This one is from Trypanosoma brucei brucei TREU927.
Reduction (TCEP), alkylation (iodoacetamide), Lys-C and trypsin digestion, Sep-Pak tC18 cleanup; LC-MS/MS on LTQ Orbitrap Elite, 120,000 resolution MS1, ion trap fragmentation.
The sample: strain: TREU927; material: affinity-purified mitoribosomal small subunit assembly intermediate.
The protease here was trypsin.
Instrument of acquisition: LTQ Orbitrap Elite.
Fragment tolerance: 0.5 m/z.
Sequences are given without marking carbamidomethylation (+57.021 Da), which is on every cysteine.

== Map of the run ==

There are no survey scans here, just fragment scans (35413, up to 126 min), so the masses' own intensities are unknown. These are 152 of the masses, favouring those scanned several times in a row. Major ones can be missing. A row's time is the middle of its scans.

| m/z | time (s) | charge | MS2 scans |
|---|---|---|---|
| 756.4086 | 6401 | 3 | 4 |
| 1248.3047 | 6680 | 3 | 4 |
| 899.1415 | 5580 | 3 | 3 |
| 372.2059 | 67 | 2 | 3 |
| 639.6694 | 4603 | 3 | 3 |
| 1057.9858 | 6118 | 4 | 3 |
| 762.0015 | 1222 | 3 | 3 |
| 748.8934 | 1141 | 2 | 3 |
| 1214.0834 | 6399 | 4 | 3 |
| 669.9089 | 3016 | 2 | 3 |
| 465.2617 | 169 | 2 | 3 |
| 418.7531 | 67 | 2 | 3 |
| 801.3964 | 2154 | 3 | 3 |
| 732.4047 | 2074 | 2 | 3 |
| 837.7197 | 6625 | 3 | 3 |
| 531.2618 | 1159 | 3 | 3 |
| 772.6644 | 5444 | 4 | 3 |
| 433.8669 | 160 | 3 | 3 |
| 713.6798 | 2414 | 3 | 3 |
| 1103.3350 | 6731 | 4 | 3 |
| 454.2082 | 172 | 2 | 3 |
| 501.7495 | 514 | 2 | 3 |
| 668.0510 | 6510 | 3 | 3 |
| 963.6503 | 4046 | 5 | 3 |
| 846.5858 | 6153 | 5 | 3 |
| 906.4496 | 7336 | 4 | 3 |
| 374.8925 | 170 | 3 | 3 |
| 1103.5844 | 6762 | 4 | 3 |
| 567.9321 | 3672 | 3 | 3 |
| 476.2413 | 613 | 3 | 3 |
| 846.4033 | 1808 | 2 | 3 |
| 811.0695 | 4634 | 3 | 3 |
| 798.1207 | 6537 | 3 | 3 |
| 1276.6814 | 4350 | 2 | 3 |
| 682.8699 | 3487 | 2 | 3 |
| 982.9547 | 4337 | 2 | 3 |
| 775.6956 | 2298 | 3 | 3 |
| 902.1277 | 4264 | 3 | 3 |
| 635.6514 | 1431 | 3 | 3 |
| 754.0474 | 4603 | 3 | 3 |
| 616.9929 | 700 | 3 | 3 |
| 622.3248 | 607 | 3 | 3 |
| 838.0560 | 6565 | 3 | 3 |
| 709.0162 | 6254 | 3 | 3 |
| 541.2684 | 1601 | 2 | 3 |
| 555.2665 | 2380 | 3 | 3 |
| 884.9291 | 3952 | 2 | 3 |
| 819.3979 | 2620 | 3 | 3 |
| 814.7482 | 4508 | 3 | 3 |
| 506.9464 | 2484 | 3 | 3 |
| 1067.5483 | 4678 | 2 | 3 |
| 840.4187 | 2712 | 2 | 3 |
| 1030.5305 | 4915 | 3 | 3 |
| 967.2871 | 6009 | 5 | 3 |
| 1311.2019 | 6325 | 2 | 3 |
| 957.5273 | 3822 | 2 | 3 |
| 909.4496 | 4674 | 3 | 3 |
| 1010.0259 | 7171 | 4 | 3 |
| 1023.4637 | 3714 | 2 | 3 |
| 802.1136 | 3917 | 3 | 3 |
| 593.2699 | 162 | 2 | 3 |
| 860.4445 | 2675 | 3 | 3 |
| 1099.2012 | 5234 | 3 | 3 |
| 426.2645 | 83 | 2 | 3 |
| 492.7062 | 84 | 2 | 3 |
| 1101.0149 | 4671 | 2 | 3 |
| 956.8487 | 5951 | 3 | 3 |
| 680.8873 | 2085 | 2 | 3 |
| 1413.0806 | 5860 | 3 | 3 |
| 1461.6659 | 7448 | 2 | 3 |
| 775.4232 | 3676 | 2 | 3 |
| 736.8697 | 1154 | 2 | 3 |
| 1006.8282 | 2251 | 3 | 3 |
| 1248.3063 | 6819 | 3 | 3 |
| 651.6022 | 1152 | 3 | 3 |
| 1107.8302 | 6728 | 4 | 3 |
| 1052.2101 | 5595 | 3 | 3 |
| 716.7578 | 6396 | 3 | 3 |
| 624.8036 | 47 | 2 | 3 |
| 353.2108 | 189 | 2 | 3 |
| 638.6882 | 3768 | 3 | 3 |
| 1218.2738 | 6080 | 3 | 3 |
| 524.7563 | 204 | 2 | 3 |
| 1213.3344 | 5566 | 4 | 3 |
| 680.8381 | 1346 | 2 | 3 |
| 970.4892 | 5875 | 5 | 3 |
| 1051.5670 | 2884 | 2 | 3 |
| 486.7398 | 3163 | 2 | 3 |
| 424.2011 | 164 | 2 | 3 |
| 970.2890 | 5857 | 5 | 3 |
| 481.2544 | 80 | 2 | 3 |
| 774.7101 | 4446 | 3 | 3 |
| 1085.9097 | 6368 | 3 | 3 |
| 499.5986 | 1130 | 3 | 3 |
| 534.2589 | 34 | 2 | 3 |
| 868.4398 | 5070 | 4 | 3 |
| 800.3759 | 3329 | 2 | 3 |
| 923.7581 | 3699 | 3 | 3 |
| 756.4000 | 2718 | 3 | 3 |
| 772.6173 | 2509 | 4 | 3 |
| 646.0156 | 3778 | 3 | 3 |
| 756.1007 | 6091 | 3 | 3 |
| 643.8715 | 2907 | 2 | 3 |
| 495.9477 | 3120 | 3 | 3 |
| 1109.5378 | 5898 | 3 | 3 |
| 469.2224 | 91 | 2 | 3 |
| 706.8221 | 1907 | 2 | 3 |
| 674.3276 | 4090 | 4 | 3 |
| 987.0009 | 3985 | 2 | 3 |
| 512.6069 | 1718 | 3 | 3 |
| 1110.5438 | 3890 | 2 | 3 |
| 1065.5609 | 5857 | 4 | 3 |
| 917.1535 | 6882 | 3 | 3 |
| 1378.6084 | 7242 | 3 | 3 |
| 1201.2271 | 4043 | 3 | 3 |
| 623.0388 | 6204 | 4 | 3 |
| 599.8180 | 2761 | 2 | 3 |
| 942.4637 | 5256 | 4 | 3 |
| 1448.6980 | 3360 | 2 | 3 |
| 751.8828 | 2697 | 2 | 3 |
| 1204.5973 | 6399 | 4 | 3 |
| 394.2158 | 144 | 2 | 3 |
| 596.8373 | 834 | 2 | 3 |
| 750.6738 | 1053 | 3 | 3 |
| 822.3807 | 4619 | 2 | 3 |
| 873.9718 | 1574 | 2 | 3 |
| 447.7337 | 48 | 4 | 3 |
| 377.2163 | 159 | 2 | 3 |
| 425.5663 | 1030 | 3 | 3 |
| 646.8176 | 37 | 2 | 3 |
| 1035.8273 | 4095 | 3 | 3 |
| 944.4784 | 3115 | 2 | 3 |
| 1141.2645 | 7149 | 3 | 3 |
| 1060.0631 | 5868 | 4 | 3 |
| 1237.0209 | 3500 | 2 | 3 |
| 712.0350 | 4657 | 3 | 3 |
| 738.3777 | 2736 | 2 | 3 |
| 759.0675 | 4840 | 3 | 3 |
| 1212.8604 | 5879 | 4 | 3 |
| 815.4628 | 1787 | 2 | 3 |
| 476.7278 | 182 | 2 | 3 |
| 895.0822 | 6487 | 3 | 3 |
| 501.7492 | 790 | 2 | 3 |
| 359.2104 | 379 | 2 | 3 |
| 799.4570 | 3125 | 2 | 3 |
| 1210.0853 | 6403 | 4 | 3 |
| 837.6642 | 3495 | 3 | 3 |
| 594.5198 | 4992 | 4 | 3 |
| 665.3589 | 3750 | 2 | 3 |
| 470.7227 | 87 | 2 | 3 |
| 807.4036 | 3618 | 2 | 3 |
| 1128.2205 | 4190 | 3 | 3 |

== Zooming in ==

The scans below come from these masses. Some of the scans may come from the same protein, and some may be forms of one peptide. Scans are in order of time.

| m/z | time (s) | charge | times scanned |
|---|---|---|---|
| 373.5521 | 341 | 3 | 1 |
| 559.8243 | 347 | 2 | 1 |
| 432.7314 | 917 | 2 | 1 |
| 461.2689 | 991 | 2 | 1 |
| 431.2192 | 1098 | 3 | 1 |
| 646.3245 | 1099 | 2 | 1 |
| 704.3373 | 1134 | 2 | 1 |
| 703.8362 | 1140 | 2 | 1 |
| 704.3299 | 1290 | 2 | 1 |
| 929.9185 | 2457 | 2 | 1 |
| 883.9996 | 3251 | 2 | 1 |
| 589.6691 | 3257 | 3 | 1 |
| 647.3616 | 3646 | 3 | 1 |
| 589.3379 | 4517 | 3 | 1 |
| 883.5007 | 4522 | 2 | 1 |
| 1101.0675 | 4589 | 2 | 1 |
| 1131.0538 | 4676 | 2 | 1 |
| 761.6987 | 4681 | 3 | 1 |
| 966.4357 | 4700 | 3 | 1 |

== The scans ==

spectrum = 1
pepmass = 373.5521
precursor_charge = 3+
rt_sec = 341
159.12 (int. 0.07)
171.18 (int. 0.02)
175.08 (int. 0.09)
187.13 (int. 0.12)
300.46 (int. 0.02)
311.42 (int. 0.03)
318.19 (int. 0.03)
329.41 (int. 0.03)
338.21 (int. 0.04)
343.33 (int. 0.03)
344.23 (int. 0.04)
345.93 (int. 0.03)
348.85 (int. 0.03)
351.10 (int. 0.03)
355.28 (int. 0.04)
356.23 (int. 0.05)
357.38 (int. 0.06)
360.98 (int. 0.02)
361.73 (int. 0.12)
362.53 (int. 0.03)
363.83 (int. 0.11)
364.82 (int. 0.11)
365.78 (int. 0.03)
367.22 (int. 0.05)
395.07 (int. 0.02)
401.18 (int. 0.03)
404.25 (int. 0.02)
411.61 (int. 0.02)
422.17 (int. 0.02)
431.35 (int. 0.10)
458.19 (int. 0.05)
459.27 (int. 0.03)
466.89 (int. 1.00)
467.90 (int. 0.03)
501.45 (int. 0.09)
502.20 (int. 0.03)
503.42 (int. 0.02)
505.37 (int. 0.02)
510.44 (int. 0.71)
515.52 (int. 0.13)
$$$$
Possible sequences:
- VSAILHSVHR: 99%
What each peak is:
| m/z | ion |
|---|---|
| 175.08 | y1 +R |
| 431.35 | y7^2 |
| 466.89 | y8^2 +A |
| 510.44 | y9^2 +S |
| 187.13 | b2 +VS |
| 501.45 | y9-18^2 |
| 159.12 | a2 |

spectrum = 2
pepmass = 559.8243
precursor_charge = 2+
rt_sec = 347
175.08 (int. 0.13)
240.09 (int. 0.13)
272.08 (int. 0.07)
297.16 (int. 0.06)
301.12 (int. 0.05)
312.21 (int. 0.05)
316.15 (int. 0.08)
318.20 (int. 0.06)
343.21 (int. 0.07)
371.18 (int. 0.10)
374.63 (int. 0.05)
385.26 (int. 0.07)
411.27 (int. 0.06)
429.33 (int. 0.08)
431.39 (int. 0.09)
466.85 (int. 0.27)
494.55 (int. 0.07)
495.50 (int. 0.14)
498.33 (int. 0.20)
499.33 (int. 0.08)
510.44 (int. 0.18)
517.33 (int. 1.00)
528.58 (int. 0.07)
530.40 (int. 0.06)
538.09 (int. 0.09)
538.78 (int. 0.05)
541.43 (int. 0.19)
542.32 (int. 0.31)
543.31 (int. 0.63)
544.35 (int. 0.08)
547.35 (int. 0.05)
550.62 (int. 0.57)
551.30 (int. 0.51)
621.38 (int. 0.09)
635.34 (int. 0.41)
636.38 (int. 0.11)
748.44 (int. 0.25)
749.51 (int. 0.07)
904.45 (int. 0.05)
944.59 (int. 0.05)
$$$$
Same neutral mass as scan 1, in a different charge state and at about the same time. Shared peaks include that scan's y1, y7^2, y8^2 and y9^2.
Possible sequences:
- VSAILHSVHR: 99%
What each peak is:
| m/z | ion |
|---|---|
| 175.08 | y1 +R |
| 312.21 | y2 +H |
| 411.27 | y3 +V |
| 498.33 | y4 +S |
| 635.34 | y5 +H |
| 318.20 | y5^2 |
| 748.44 | y6 +L |
| 374.63 | y6^2 |
| 431.39 | y7^2 +I |
| 466.85 | y8^2 +A |
| 510.44 | y9^2 +S |
| 371.18 | b4 |
| 621.38 | b6 +LH |
| 944.59 | b9 +SVH |
| 240.09 | b3-18 |
| 343.21 | a4 |
| 550.62 | parent-18^2 |
| 499.33 | y4 isotope |
| 636.38 | y5 isotope |
| 749.51 | y6 isotope |

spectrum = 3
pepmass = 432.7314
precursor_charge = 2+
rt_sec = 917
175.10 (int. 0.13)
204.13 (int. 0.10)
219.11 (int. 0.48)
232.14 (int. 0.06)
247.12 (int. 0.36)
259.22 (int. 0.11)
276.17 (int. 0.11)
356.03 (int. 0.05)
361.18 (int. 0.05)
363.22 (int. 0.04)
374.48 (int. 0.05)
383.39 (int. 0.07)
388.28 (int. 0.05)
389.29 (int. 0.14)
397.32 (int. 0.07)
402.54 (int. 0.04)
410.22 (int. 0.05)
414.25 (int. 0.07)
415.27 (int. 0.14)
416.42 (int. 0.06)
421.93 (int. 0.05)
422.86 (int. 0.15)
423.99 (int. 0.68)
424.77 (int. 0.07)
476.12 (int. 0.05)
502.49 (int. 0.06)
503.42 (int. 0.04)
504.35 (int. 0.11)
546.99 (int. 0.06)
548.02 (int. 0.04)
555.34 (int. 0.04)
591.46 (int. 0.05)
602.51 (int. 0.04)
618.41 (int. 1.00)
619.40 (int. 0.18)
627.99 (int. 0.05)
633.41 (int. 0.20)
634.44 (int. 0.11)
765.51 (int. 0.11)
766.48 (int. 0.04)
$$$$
Possible sequences:
- VFNDLTR: 99%
What each peak is:
| m/z | ion |
|---|---|
| 175.10 | y1 +R |
| 276.17 | y2 +T |
| 389.29 | y3 +L |
| 504.35 | y4 +D |
| 618.41 | y5 +N |
| 765.51 | y6 +F |
| 383.39 | y6^2 |
| 247.12 | b2 +VF |
| 361.18 | b3 +N |
| 476.12 | b4 +D |
| 259.22 | y2-17 |
| 219.11 | a2 |
| 423.99 | parent-18^2 |
| 619.40 | y5 isotope |
| 766.48 | y6 isotope |

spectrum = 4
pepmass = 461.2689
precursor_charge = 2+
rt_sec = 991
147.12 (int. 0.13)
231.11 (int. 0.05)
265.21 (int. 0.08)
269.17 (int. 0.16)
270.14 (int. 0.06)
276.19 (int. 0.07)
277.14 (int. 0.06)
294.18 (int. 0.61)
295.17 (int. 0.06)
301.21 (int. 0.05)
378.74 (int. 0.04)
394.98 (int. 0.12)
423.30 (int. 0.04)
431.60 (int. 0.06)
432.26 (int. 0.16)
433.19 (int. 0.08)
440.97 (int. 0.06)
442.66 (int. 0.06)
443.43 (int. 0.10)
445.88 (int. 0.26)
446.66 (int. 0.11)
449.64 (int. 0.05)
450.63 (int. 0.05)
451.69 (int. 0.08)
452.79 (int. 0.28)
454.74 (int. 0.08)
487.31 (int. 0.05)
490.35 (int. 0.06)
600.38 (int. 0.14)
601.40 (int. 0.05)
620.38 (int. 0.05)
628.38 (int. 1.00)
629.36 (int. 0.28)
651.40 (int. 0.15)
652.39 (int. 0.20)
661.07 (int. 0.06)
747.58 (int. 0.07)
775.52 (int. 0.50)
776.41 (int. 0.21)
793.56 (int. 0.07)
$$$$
Possible sequences:
- RAGFPVFK: 70%
What each peak is:
| m/z | ion |
|---|---|
| 147.12 | y1 +K |
| 294.18 | y2 +F |
| 490.35 | y4 +PV |
| 432.26 | b4 |
| 628.38 | b6 +PV |
| 775.52 | b7 +F |
| 276.19 | y2-18 |
| 620.38 | y5-17 |
| 600.38 | a6 |
| 629.36 | b6 isotope |
| 776.41 | b7 isotope |

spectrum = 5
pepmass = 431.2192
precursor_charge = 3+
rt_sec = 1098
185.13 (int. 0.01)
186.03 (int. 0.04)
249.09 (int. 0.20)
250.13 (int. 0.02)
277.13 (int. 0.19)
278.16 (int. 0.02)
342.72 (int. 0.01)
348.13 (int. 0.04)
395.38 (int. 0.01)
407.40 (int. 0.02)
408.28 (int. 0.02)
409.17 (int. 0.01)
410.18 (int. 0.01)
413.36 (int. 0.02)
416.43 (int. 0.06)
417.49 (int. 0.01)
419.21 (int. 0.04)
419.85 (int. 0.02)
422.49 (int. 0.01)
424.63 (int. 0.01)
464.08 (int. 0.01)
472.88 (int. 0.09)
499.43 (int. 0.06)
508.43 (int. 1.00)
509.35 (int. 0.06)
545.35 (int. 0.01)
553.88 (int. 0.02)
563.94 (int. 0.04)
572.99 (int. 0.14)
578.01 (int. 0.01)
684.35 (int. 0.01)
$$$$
Possible sequences:
- FEALFGTHNQK: 99%
What each peak is:
| m/z | ion |
|---|---|
| 416.43 | y7^2 |
| 472.88 | y8^2 +L |
| 508.43 | y9^2 +A |
| 572.99 | y10^2 +E |
| 277.13 | b2 +FE |
| 348.13 | b3 +A |
| 499.43 | y9-18^2 |
| 563.94 | y10-18^2 |
| 249.09 | a2 |

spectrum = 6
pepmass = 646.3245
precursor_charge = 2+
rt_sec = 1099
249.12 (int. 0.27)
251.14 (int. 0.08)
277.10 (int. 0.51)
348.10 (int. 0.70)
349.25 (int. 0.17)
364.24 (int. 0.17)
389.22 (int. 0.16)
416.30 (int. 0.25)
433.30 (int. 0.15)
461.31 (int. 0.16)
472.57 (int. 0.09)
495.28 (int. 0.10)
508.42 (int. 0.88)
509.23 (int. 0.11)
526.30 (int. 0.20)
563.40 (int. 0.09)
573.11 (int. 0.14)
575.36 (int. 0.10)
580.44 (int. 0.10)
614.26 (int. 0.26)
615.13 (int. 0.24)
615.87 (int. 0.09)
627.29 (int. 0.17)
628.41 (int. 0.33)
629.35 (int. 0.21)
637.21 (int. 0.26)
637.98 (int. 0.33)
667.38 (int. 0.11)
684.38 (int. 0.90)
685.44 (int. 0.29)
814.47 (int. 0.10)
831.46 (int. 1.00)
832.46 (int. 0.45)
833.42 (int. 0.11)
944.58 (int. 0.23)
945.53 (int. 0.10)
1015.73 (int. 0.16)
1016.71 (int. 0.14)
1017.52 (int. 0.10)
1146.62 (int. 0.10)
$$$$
Same neutral mass as scan 5, in a different charge state and at about the same time. Recurring here: that scan's b2, b3, y7^2 and y9^2.
Possible sequences:
- FEALFGTHNQK: 99%
What each peak is:
| m/z | ion |
|---|---|
| 389.22 | y3 +NQK |
| 526.30 | y4 +H |
| 627.29 | y5 +T |
| 684.38 | y6 +G |
| 831.46 | y7 +F |
| 416.30 | y7^2 |
| 944.58 | y8 +L |
| 508.42 | y9^2 +A |
| 277.10 | b2 +FE |
| 348.10 | b3 +A |
| 461.31 | b4 +L |
| 1017.52 | b9 |
| 667.38 | y6-17 |
| 249.12 | a2 |
| 433.30 | a4 |
| 637.21 | parent-18^2 |
| 685.44 | y6 isotope |
| 832.46 | y7 isotope |
| 945.53 | y8 isotope |

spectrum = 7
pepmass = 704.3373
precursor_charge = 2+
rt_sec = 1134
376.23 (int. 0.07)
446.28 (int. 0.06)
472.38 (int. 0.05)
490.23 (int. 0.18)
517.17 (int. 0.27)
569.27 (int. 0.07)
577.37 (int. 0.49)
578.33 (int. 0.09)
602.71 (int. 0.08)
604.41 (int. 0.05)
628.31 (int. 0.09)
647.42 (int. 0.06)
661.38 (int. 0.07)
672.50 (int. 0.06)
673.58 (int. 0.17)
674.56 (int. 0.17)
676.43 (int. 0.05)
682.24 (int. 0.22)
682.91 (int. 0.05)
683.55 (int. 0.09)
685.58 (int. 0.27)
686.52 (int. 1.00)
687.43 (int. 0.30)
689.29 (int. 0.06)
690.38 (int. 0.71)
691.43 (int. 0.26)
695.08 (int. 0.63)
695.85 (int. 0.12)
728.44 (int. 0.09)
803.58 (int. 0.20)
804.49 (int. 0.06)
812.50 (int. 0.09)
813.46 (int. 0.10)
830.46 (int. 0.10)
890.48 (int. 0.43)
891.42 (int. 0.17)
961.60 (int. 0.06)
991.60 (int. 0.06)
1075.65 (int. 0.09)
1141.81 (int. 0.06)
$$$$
Possible sequences:
- AMENASILSNGGSR selected as M+1: 99%
What each peak is:
| m/z | ion |
|---|---|
| 376.23 | y4 |
| 490.23 | y5 +N |
| 577.37 | y6 +S |
| 690.38 | y7 +L |
| 803.58 | y8 +I |
| 890.48 | y9 +S |
| 961.60 | y10 +A |
| 1075.65 | y11 +N |
| 602.71 | y12^2 +E |
| 446.28 | b4 |
| 517.17 | b5 +A |
| 604.41 | b6 +S |
| 830.46 | b8 +IL |
| 672.50 | y7-18 |
| 812.50 | b8-18 |
| 813.46 | b8-17 |
| 689.29 | a7 |
| 695.08 | parent-18^2 |
| 578.33 | y6 isotope |
| 691.43 | y7 isotope |
| 804.49 | y8 isotope |
| 891.42 | y9 isotope |

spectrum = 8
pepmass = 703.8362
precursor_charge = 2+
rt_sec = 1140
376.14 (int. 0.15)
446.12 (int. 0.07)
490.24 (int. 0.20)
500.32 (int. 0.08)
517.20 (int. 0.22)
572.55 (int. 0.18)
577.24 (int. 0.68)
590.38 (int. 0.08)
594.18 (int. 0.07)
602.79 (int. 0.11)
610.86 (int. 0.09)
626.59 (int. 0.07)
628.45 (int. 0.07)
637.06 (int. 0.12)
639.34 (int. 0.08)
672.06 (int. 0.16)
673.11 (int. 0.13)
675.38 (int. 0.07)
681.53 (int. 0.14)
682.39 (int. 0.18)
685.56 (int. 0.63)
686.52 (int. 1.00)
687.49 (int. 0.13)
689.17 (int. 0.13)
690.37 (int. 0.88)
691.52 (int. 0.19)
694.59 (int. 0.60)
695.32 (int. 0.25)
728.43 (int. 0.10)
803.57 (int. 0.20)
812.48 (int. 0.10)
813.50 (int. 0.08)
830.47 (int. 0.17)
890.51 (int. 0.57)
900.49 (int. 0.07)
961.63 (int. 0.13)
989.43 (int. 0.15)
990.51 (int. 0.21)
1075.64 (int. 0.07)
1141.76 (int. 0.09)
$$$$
Possible sequences:
- AMENASILSNGGSR: 99%
What each peak is:
| m/z | ion |
|---|---|
| 376.14 | y4 |
| 490.24 | y5 +N |
| 577.24 | y6 +S |
| 690.37 | y7 +L |
| 803.57 | y8 +I |
| 890.51 | y9 +S |
| 961.63 | y10 +A |
| 1075.64 | y11 +N |
| 602.79 | y12^2 +E |
| 446.12 | b4 |
| 517.20 | b5 +A |
| 830.47 | b8 +SIL |
| 500.32 | b5-17 |
| 812.48 | b8-18 |
| 900.49 | b9-17 |
| 694.59 | parent-18^2 |
| 691.52 | y7 isotope |

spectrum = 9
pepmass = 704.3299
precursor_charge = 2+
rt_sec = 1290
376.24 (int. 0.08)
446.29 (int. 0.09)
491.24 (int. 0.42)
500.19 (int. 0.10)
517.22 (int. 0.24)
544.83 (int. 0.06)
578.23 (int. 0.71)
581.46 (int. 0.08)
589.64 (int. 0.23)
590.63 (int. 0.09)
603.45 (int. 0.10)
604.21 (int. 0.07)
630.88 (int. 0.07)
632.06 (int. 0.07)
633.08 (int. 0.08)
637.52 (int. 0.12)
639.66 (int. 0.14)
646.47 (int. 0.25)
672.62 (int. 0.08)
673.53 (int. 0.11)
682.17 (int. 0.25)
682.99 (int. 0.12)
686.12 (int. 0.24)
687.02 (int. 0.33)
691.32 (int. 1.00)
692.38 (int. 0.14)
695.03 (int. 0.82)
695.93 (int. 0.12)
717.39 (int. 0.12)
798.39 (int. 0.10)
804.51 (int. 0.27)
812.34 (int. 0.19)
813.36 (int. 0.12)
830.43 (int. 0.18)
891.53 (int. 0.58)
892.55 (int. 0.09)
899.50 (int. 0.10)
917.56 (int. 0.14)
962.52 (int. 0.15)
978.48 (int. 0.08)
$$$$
Against scan 8, the neutral mass is about 0.99 Da heavier. Recurring here: scan 8's b5, b8 and y4.
Possible sequences:
- AMENASILSN[+0.9840]GGSR: 95%
What each peak is:
| m/z | ion |
|---|---|
| 376.24 | y4 |
| 491.24 | y5 +N[+0.9840] |
| 578.23 | y6 +S |
| 691.32 | y7 +L |
| 804.51 | y8 +I |
| 891.53 | y9 +S |
| 962.52 | y10 +A |
| 603.45 | y12^2 +EN |
| 517.22 | b5 |
| 717.39 | b7 +SI |
| 830.43 | b8 +L |
| 917.56 | b9 +S |
| 500.19 | b5-17 |
| 812.34 | b8-18 |
| 899.50 | b9-18 |
| 446.29 | b4 or y9^2 |
| 695.03 | parent-18^2 |
| 692.38 | y7 isotope |
| 892.55 | y9 isotope |

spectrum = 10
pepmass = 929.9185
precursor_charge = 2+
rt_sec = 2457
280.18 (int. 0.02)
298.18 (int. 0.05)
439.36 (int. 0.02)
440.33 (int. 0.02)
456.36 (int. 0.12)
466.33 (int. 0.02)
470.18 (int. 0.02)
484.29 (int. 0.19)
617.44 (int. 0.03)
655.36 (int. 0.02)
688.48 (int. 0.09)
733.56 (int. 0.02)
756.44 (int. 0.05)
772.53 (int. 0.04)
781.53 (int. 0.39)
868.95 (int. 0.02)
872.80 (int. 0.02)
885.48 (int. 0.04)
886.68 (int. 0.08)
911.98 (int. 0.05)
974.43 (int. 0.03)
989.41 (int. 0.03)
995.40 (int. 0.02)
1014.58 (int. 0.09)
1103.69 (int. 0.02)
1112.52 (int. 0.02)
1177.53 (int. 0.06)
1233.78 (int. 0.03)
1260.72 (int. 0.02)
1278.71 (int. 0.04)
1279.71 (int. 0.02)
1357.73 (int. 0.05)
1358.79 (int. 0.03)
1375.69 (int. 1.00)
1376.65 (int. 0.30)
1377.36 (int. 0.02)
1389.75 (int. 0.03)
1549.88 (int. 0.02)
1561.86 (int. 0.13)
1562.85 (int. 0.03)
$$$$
Possible sequences:
- SPIWPTYEETNACYK: 99%
What each peak is:
| m/z | ion |
|---|---|
| 470.18 | y3 +CYK |
| 655.36 | y5 +NA |
| 756.44 | y6 +T |
| 885.48 | y7 +E |
| 1014.58 | y8 +E |
| 1177.53 | y9 +Y |
| 1278.71 | y10 +T |
| 1375.69 | y11 +P |
| 688.48 | y11^2 |
| 1561.86 | y12 +W |
| 781.53 | y12^2 |
| 886.68 | y14^2 +PI |
| 298.18 | b3 +SPI |
| 484.29 | b4 +W |
| 974.43 | b8 |
| 1103.69 | b9 +E |
| 1389.75 | b12 +TNA |
| 1549.88 | b13 +C |
| 1260.72 | y10-18 |
| 1357.73 | y11-18 |
| 772.53 | y12-18^2 |
| 280.18 | b3-18 |
| 466.33 | b4-18 |
| 456.36 | a4 |
| 1279.71 | y10 isotope |
| 1376.65 | y11 isotope |
| 1562.85 | y12 isotope |

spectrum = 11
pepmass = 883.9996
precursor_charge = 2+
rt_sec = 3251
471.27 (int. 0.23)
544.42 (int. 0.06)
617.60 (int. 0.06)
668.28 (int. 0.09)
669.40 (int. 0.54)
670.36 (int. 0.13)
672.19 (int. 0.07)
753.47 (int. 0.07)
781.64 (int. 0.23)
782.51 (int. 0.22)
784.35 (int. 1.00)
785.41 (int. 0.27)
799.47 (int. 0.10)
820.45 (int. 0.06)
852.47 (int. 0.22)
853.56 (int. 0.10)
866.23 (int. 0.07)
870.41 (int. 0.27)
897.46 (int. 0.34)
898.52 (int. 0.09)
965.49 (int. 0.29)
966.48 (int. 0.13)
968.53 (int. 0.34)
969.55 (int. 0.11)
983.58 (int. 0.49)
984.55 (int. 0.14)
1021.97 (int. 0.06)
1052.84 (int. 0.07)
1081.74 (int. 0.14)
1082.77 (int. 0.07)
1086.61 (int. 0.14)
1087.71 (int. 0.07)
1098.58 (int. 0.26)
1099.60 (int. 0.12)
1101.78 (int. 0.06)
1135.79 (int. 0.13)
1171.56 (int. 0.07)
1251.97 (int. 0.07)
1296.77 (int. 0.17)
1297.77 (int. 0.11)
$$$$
Possible sequences:
- TVVSEAVLALDPTPVQK: 90%
What each peak is:
| m/z | ion |
|---|---|
| 471.27 | y4 |
| 669.40 | y6 +PT |
| 784.35 | y7 +D |
| 897.46 | y8 +L |
| 968.53 | y9 +A |
| 1081.74 | y10 +L |
| 799.47 | b8 |
| 870.41 | b9 +A |
| 983.58 | b10 +L |
| 1098.58 | b11 +D |
| 1296.77 | b13 +PT |
| 668.28 | b7-18 |
| 852.47 | b9-18 |
| 965.49 | b10-18 |
| 670.36 | y6 isotope |
| 785.41 | y7 isotope |
| 853.56 | b9-18 isotope |
| 898.52 | y8 isotope |
| 966.48 | b10-18 isotope |
| 969.55 | y9 isotope |
| 984.55 | b10 isotope |
| 1082.77 | y10 isotope |
| 1099.60 | b11 isotope |
| 1297.77 | b13 isotope |

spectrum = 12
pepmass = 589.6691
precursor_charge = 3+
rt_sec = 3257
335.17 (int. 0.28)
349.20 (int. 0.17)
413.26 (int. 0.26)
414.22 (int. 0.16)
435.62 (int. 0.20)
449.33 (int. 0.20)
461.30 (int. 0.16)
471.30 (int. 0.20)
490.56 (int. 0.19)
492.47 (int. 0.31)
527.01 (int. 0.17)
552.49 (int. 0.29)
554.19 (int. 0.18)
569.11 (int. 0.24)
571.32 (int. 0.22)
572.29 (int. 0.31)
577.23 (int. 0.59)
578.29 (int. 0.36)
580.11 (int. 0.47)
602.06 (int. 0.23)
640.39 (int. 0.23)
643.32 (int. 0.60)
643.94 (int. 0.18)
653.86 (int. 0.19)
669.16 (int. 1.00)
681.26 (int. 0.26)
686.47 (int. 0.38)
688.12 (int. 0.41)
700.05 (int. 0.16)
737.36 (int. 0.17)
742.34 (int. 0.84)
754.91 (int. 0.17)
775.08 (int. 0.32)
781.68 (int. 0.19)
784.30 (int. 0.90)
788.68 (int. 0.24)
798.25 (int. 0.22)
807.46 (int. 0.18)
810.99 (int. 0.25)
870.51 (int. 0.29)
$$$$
Same neutral mass as scan 11, in a different charge state and at about the same time. Shared peaks include that scan's b9, y4 and y6.
Possible sequences:
- TVVSEAVLALDPTPVQK: 90%
What each peak is:
| m/z | ion |
|---|---|
| 471.30 | y4 |
| 572.29 | y5 +T |
| 669.16 | y6 +P |
| 449.33 | y8^2 +LD |
| 686.47 | b7 |
| 870.51 | b9 +LA |
| 435.62 | b9^2 |
| 492.47 | b10^2 +L |
| 810.99 | b16^2 |
| 784.30 | y7 or y15^2 |

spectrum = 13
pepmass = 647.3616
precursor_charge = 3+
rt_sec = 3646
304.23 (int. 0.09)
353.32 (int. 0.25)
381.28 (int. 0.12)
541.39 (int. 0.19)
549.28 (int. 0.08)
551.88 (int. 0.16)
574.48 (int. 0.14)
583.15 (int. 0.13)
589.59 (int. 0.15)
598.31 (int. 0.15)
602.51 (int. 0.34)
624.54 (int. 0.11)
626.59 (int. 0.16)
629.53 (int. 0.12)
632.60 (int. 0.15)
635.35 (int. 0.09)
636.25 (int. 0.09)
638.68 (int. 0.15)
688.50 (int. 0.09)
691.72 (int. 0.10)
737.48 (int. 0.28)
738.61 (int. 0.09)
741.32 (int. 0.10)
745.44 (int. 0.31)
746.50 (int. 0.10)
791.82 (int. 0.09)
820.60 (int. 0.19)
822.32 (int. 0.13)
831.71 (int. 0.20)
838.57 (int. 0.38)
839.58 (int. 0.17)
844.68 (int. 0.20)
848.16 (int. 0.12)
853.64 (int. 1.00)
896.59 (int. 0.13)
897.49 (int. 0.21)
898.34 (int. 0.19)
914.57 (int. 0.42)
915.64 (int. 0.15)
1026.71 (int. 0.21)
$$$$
Possible sequences:
- RAEAIFGPFLTYNTLVK: 99%
What each peak is:
| m/z | ion |
|---|---|
| 574.48 | y5 |
| 737.48 | y6 +Y |
| 838.57 | y7 +T |
| 598.31 | y10^2 +PFL |
| 541.39 | b5 |
| 688.50 | b6 +F |
| 745.44 | b7 +G |
| 551.88 | b10^2 +PFL |
| 602.51 | b11^2 +T |
| 897.49 | b16^2 |
| 589.59 | y10-18^2 |
| 848.16 | b15^2 or y15-18^2 |
| 738.61 | y6 isotope |
| 746.50 | b7 isotope |
| 839.58 | y7 isotope |

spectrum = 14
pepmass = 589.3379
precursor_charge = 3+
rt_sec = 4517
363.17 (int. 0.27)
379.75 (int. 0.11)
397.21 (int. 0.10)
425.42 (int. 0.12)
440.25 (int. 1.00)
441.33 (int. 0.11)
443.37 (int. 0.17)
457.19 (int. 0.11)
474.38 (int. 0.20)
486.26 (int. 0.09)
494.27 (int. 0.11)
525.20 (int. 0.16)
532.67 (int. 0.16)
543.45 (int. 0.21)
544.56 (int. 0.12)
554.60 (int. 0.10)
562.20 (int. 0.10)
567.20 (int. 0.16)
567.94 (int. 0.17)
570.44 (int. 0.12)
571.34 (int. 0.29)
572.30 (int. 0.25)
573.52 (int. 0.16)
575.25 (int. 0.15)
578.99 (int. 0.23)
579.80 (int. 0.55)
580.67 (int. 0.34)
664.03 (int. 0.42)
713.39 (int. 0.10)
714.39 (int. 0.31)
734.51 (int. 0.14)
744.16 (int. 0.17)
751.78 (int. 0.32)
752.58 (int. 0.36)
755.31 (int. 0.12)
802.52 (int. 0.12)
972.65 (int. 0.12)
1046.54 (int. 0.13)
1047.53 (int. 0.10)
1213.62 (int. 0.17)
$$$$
Possible sequences:
- SLEEITEAVLQLPPVK: 90%
What each peak is:
| m/z | ion |
|---|---|
| 440.25 | y4 |
| 802.52 | b7 |
| 972.65 | b9 +AV |
| 543.45 | b10^2 +L |
| 1213.62 | b11 +Q |
| 664.03 | b12^2 +L |
| 751.78 | b14-18^2 |
| 441.33 | y4 isotope |

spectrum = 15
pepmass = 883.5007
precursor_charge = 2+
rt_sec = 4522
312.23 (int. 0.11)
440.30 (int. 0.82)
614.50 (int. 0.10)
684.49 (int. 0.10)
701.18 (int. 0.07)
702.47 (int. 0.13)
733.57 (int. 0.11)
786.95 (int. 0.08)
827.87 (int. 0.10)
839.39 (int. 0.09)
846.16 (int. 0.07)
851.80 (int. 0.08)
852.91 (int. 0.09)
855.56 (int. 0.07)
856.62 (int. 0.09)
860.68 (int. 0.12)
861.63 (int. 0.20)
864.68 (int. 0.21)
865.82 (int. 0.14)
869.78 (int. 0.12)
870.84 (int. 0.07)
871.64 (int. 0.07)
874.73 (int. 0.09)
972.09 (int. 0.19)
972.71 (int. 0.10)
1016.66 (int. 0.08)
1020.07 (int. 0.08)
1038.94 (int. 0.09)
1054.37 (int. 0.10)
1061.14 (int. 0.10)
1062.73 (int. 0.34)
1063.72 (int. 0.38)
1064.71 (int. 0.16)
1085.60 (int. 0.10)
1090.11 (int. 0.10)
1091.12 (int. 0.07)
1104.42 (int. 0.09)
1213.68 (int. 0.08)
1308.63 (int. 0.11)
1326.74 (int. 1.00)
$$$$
Possible sequences:
- SLEEITEAVLQLPPVK: 90%
What each peak is:
| m/z | ion |
|---|---|
| 440.30 | y4 |
| 1085.60 | b10 |
| 1213.68 | b11 +Q |
| 1326.74 | b12 +L |
| 312.23 | b3-18 |
| 855.56 | b8-18 |
| 1308.63 | b12-18 |
| 874.73 | parent-18^2 |

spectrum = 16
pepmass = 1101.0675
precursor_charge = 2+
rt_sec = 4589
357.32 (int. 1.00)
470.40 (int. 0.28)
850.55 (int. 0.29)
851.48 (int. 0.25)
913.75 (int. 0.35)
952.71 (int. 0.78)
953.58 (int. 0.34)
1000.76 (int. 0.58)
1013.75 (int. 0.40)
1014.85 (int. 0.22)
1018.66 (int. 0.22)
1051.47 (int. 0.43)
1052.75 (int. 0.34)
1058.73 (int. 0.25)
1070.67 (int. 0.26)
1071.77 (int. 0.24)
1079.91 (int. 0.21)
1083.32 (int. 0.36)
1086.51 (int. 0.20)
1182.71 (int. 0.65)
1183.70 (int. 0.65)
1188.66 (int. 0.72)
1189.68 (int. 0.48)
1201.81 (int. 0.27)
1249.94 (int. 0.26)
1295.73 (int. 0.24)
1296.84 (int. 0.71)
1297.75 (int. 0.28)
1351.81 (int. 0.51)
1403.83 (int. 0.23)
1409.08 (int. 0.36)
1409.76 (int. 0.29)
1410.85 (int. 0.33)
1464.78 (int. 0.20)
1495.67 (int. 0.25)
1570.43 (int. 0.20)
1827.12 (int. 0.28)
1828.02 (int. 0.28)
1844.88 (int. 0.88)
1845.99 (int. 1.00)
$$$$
Possible sequences:
- GYVAFAQLYGMSDNLTIPLK: 90%
What each peak is:
| m/z | ion |
|---|---|
| 357.32 | y3 +PLK |
| 470.40 | y4 +I |
| 913.75 | y8 |
| 1000.76 | y9 +S |
| 1188.66 | y11 +GM |
| 1351.81 | y12 +Y |
| 1464.78 | y13 +L |
| 850.55 | b8 |
| 1013.75 | b9 +Y |
| 1070.67 | b10 +G |
| 1201.81 | b11 +M |
| 1403.83 | b13 +SD |
| 1844.88 | b17 |
| 1183.70 | b11-18 |
| 1827.12 | b17-18 |
| 1014.85 | b9 isotope |
| 1189.68 | y11 isotope |
| 1845.99 | b17 isotope |

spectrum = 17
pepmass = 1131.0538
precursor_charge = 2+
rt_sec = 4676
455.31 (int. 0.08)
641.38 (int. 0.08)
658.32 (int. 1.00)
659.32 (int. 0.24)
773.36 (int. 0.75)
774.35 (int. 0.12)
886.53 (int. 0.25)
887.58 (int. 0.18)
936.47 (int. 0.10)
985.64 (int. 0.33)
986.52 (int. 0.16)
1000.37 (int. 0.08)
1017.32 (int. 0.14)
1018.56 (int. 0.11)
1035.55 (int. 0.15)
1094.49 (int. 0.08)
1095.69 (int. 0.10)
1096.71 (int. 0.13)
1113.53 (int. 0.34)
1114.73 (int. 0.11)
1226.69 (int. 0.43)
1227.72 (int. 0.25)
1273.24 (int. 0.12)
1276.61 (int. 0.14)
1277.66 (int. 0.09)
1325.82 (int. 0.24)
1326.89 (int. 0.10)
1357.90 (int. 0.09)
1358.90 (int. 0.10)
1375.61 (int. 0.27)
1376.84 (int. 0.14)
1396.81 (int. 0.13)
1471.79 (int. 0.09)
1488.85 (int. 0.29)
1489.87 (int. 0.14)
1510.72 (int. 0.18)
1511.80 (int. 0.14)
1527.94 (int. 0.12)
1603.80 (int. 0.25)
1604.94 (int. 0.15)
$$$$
Possible sequences:
- YTEDEINAVLQVLDPNNEGK: 90%
What each peak is:
| m/z | ion |
|---|---|
| 658.32 | y6 |
| 773.36 | y7 +D |
| 886.53 | y8 +L |
| 985.64 | y9 +V |
| 1113.53 | y10 +Q |
| 1226.69 | y11 +L |
| 1325.82 | y12 +V |
| 1396.81 | y13 +A |
| 1510.72 | y14 +N |
| 936.47 | b8 |
| 1035.55 | b9 +V |
| 1276.61 | b11 +LQ |
| 1375.61 | b12 +V |
| 1488.85 | b13 +L |
| 1603.80 | b14 +D |
| 641.38 | y6-17 |
| 1017.32 | b9-18 |
| 1471.79 | b13-17 |
| 659.32 | y6 isotope |
| 774.35 | y7 isotope |
| 887.58 | y8 isotope |
| 986.52 | y9 isotope |
| 1114.73 | y10 isotope |
| 1227.72 | y11 isotope |
| 1277.66 | b11 isotope |
| 1326.89 | y12 isotope |
| 1489.87 | b13 isotope |
| 1511.80 | y14 isotope |
| 1604.94 | b14 isotope |

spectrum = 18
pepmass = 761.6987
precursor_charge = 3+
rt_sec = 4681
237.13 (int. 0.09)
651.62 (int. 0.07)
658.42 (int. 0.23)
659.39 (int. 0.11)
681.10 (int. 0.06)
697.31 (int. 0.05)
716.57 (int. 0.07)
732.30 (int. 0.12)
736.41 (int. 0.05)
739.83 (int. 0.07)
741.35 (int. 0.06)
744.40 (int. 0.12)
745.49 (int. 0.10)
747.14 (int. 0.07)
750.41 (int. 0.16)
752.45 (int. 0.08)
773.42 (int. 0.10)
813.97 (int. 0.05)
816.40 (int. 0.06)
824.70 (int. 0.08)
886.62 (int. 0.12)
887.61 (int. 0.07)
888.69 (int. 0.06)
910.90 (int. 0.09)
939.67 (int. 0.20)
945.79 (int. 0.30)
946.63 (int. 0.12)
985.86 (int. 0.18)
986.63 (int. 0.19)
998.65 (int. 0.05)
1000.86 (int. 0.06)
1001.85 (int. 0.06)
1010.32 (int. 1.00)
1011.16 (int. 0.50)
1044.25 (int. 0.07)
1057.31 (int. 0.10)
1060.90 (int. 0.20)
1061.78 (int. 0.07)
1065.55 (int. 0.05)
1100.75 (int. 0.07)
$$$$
Possible sequences:
- YTEDEINAVLQVLDPNNEGK, carrying a sodium ion in place of a proton (+21.982 Da) at an undetermined site: 40%
What each peak is:
| m/z | ion |
|---|---|
| 658.42 | y6 |
| 886.62 | y8 +LD |
| 985.86 | y9 +V |
| 945.79 | y17^2 |
| 1010.32 | y18^2 +E |
| 1060.90 | y19^2 +T |
| 1057.31 | b9 |
| 237.13 | a2 |
| 773.42 | y7 or b6 |
| 659.39 | y6 isotope |

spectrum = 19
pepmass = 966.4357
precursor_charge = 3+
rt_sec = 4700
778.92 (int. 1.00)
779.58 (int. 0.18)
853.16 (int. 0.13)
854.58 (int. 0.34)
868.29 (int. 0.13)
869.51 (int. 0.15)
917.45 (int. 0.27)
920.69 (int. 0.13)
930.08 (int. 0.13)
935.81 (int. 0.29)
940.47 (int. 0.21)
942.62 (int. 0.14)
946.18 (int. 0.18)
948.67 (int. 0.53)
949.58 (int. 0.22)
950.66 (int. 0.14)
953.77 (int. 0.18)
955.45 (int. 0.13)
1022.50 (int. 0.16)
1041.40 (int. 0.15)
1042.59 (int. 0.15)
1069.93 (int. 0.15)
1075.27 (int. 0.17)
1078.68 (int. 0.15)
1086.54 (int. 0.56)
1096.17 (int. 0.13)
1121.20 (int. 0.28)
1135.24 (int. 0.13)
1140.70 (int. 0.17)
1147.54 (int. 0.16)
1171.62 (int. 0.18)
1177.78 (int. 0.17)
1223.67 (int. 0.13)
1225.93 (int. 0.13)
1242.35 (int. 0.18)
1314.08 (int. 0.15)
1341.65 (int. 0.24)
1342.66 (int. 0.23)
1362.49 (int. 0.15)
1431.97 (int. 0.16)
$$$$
Possible sequences:
- DWIEYFTEEQPPPVEECNVVMGTK: 80%
What each peak is:
| m/z | ion |
|---|---|
| 1362.49 | y12 |
| 778.92 | y14^2 +PP |
| 1022.50 | y18^2 |
| 1096.17 | y19^2 +F |
| 1177.78 | y20^2 +Y |
| 1242.35 | y21^2 +E |
| 854.58 | b6 |
| 955.45 | b7 +T |
| 1341.65 | b10 +EEQ |
| 1342.66 | b10 isotope |

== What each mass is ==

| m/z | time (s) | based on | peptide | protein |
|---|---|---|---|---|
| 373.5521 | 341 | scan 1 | VSAILHSVHR | Tb07.8P12.290 |
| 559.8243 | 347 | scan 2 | VSAILHSVHR | Tb07.8P12.290 |
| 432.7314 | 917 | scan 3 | VFNDLTR | Tb07.8P12.290 |
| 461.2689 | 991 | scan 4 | RAGFPVFK (uncertain) | Tb07.8P12.290, if the peptide is right |
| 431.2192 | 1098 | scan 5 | FEALFGTHNQK | Tb07.8P12.290 |
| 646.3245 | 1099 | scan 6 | FEALFGTHNQK | Tb07.8P12.290 |
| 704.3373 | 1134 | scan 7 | AMENASILSNGGSR selected as M+1 | Tb07.8P12.290 |
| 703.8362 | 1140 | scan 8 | AMENASILSNGGSR | Tb07.8P12.290 |
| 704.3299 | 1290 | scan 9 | AMENASILSN[+0.9840]GGSR | Tb07.8P12.290 |
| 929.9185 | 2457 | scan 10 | SPIWPTYEETNACYK | Tb07.8P12.290 |
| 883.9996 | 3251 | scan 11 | TVVSEAVLALDPTPVQK | Tb07.8P12.290 |
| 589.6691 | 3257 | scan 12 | TVVSEAVLALDPTPVQK | Tb07.8P12.290 |
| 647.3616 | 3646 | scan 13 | RAEAIFGPFLTYNTLVK | Tb07.8P12.290 |
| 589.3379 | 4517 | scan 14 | SLEEITEAVLQLPPVK | Tb07.8P12.290 |
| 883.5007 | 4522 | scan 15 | SLEEITEAVLQLPPVK | Tb07.8P12.290 |
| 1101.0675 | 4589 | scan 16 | GYVAFAQLYGMSDNLTIPLK | Tb07.8P12.290 |
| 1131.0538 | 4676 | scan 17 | YTEDEINAVLQVLDPNNEGK | Tb07.8P12.290 |
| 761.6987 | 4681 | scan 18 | YTEDEINAVLQVLDPNNEGK and a sodium ion in place of a proton (+21.982 Da), position not fixed by the fragments (only a guess) | Tb07.8P12.290, if the peptide is right |
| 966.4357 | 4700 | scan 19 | DWIEYFTEEQPPPVEECNVVMGTK (uncertain) | Tb07.8P12.290, if the peptide is right |

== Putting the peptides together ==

- Scans 1, 2, 3, 5, 6, 7, 8, 9, 10, 11, 12, 13, 14, 15, 16 and 17: 10 peptides of Proline dehydrogenase (Tb07.8P12.290, Q57U33). These scans cover residues 67-83, 200-209, 258-277, 285-301, 385-391, 423-437, 455-501 and 527-540 of its 556 residues. Scans 4, 18 and 19 may belong here too.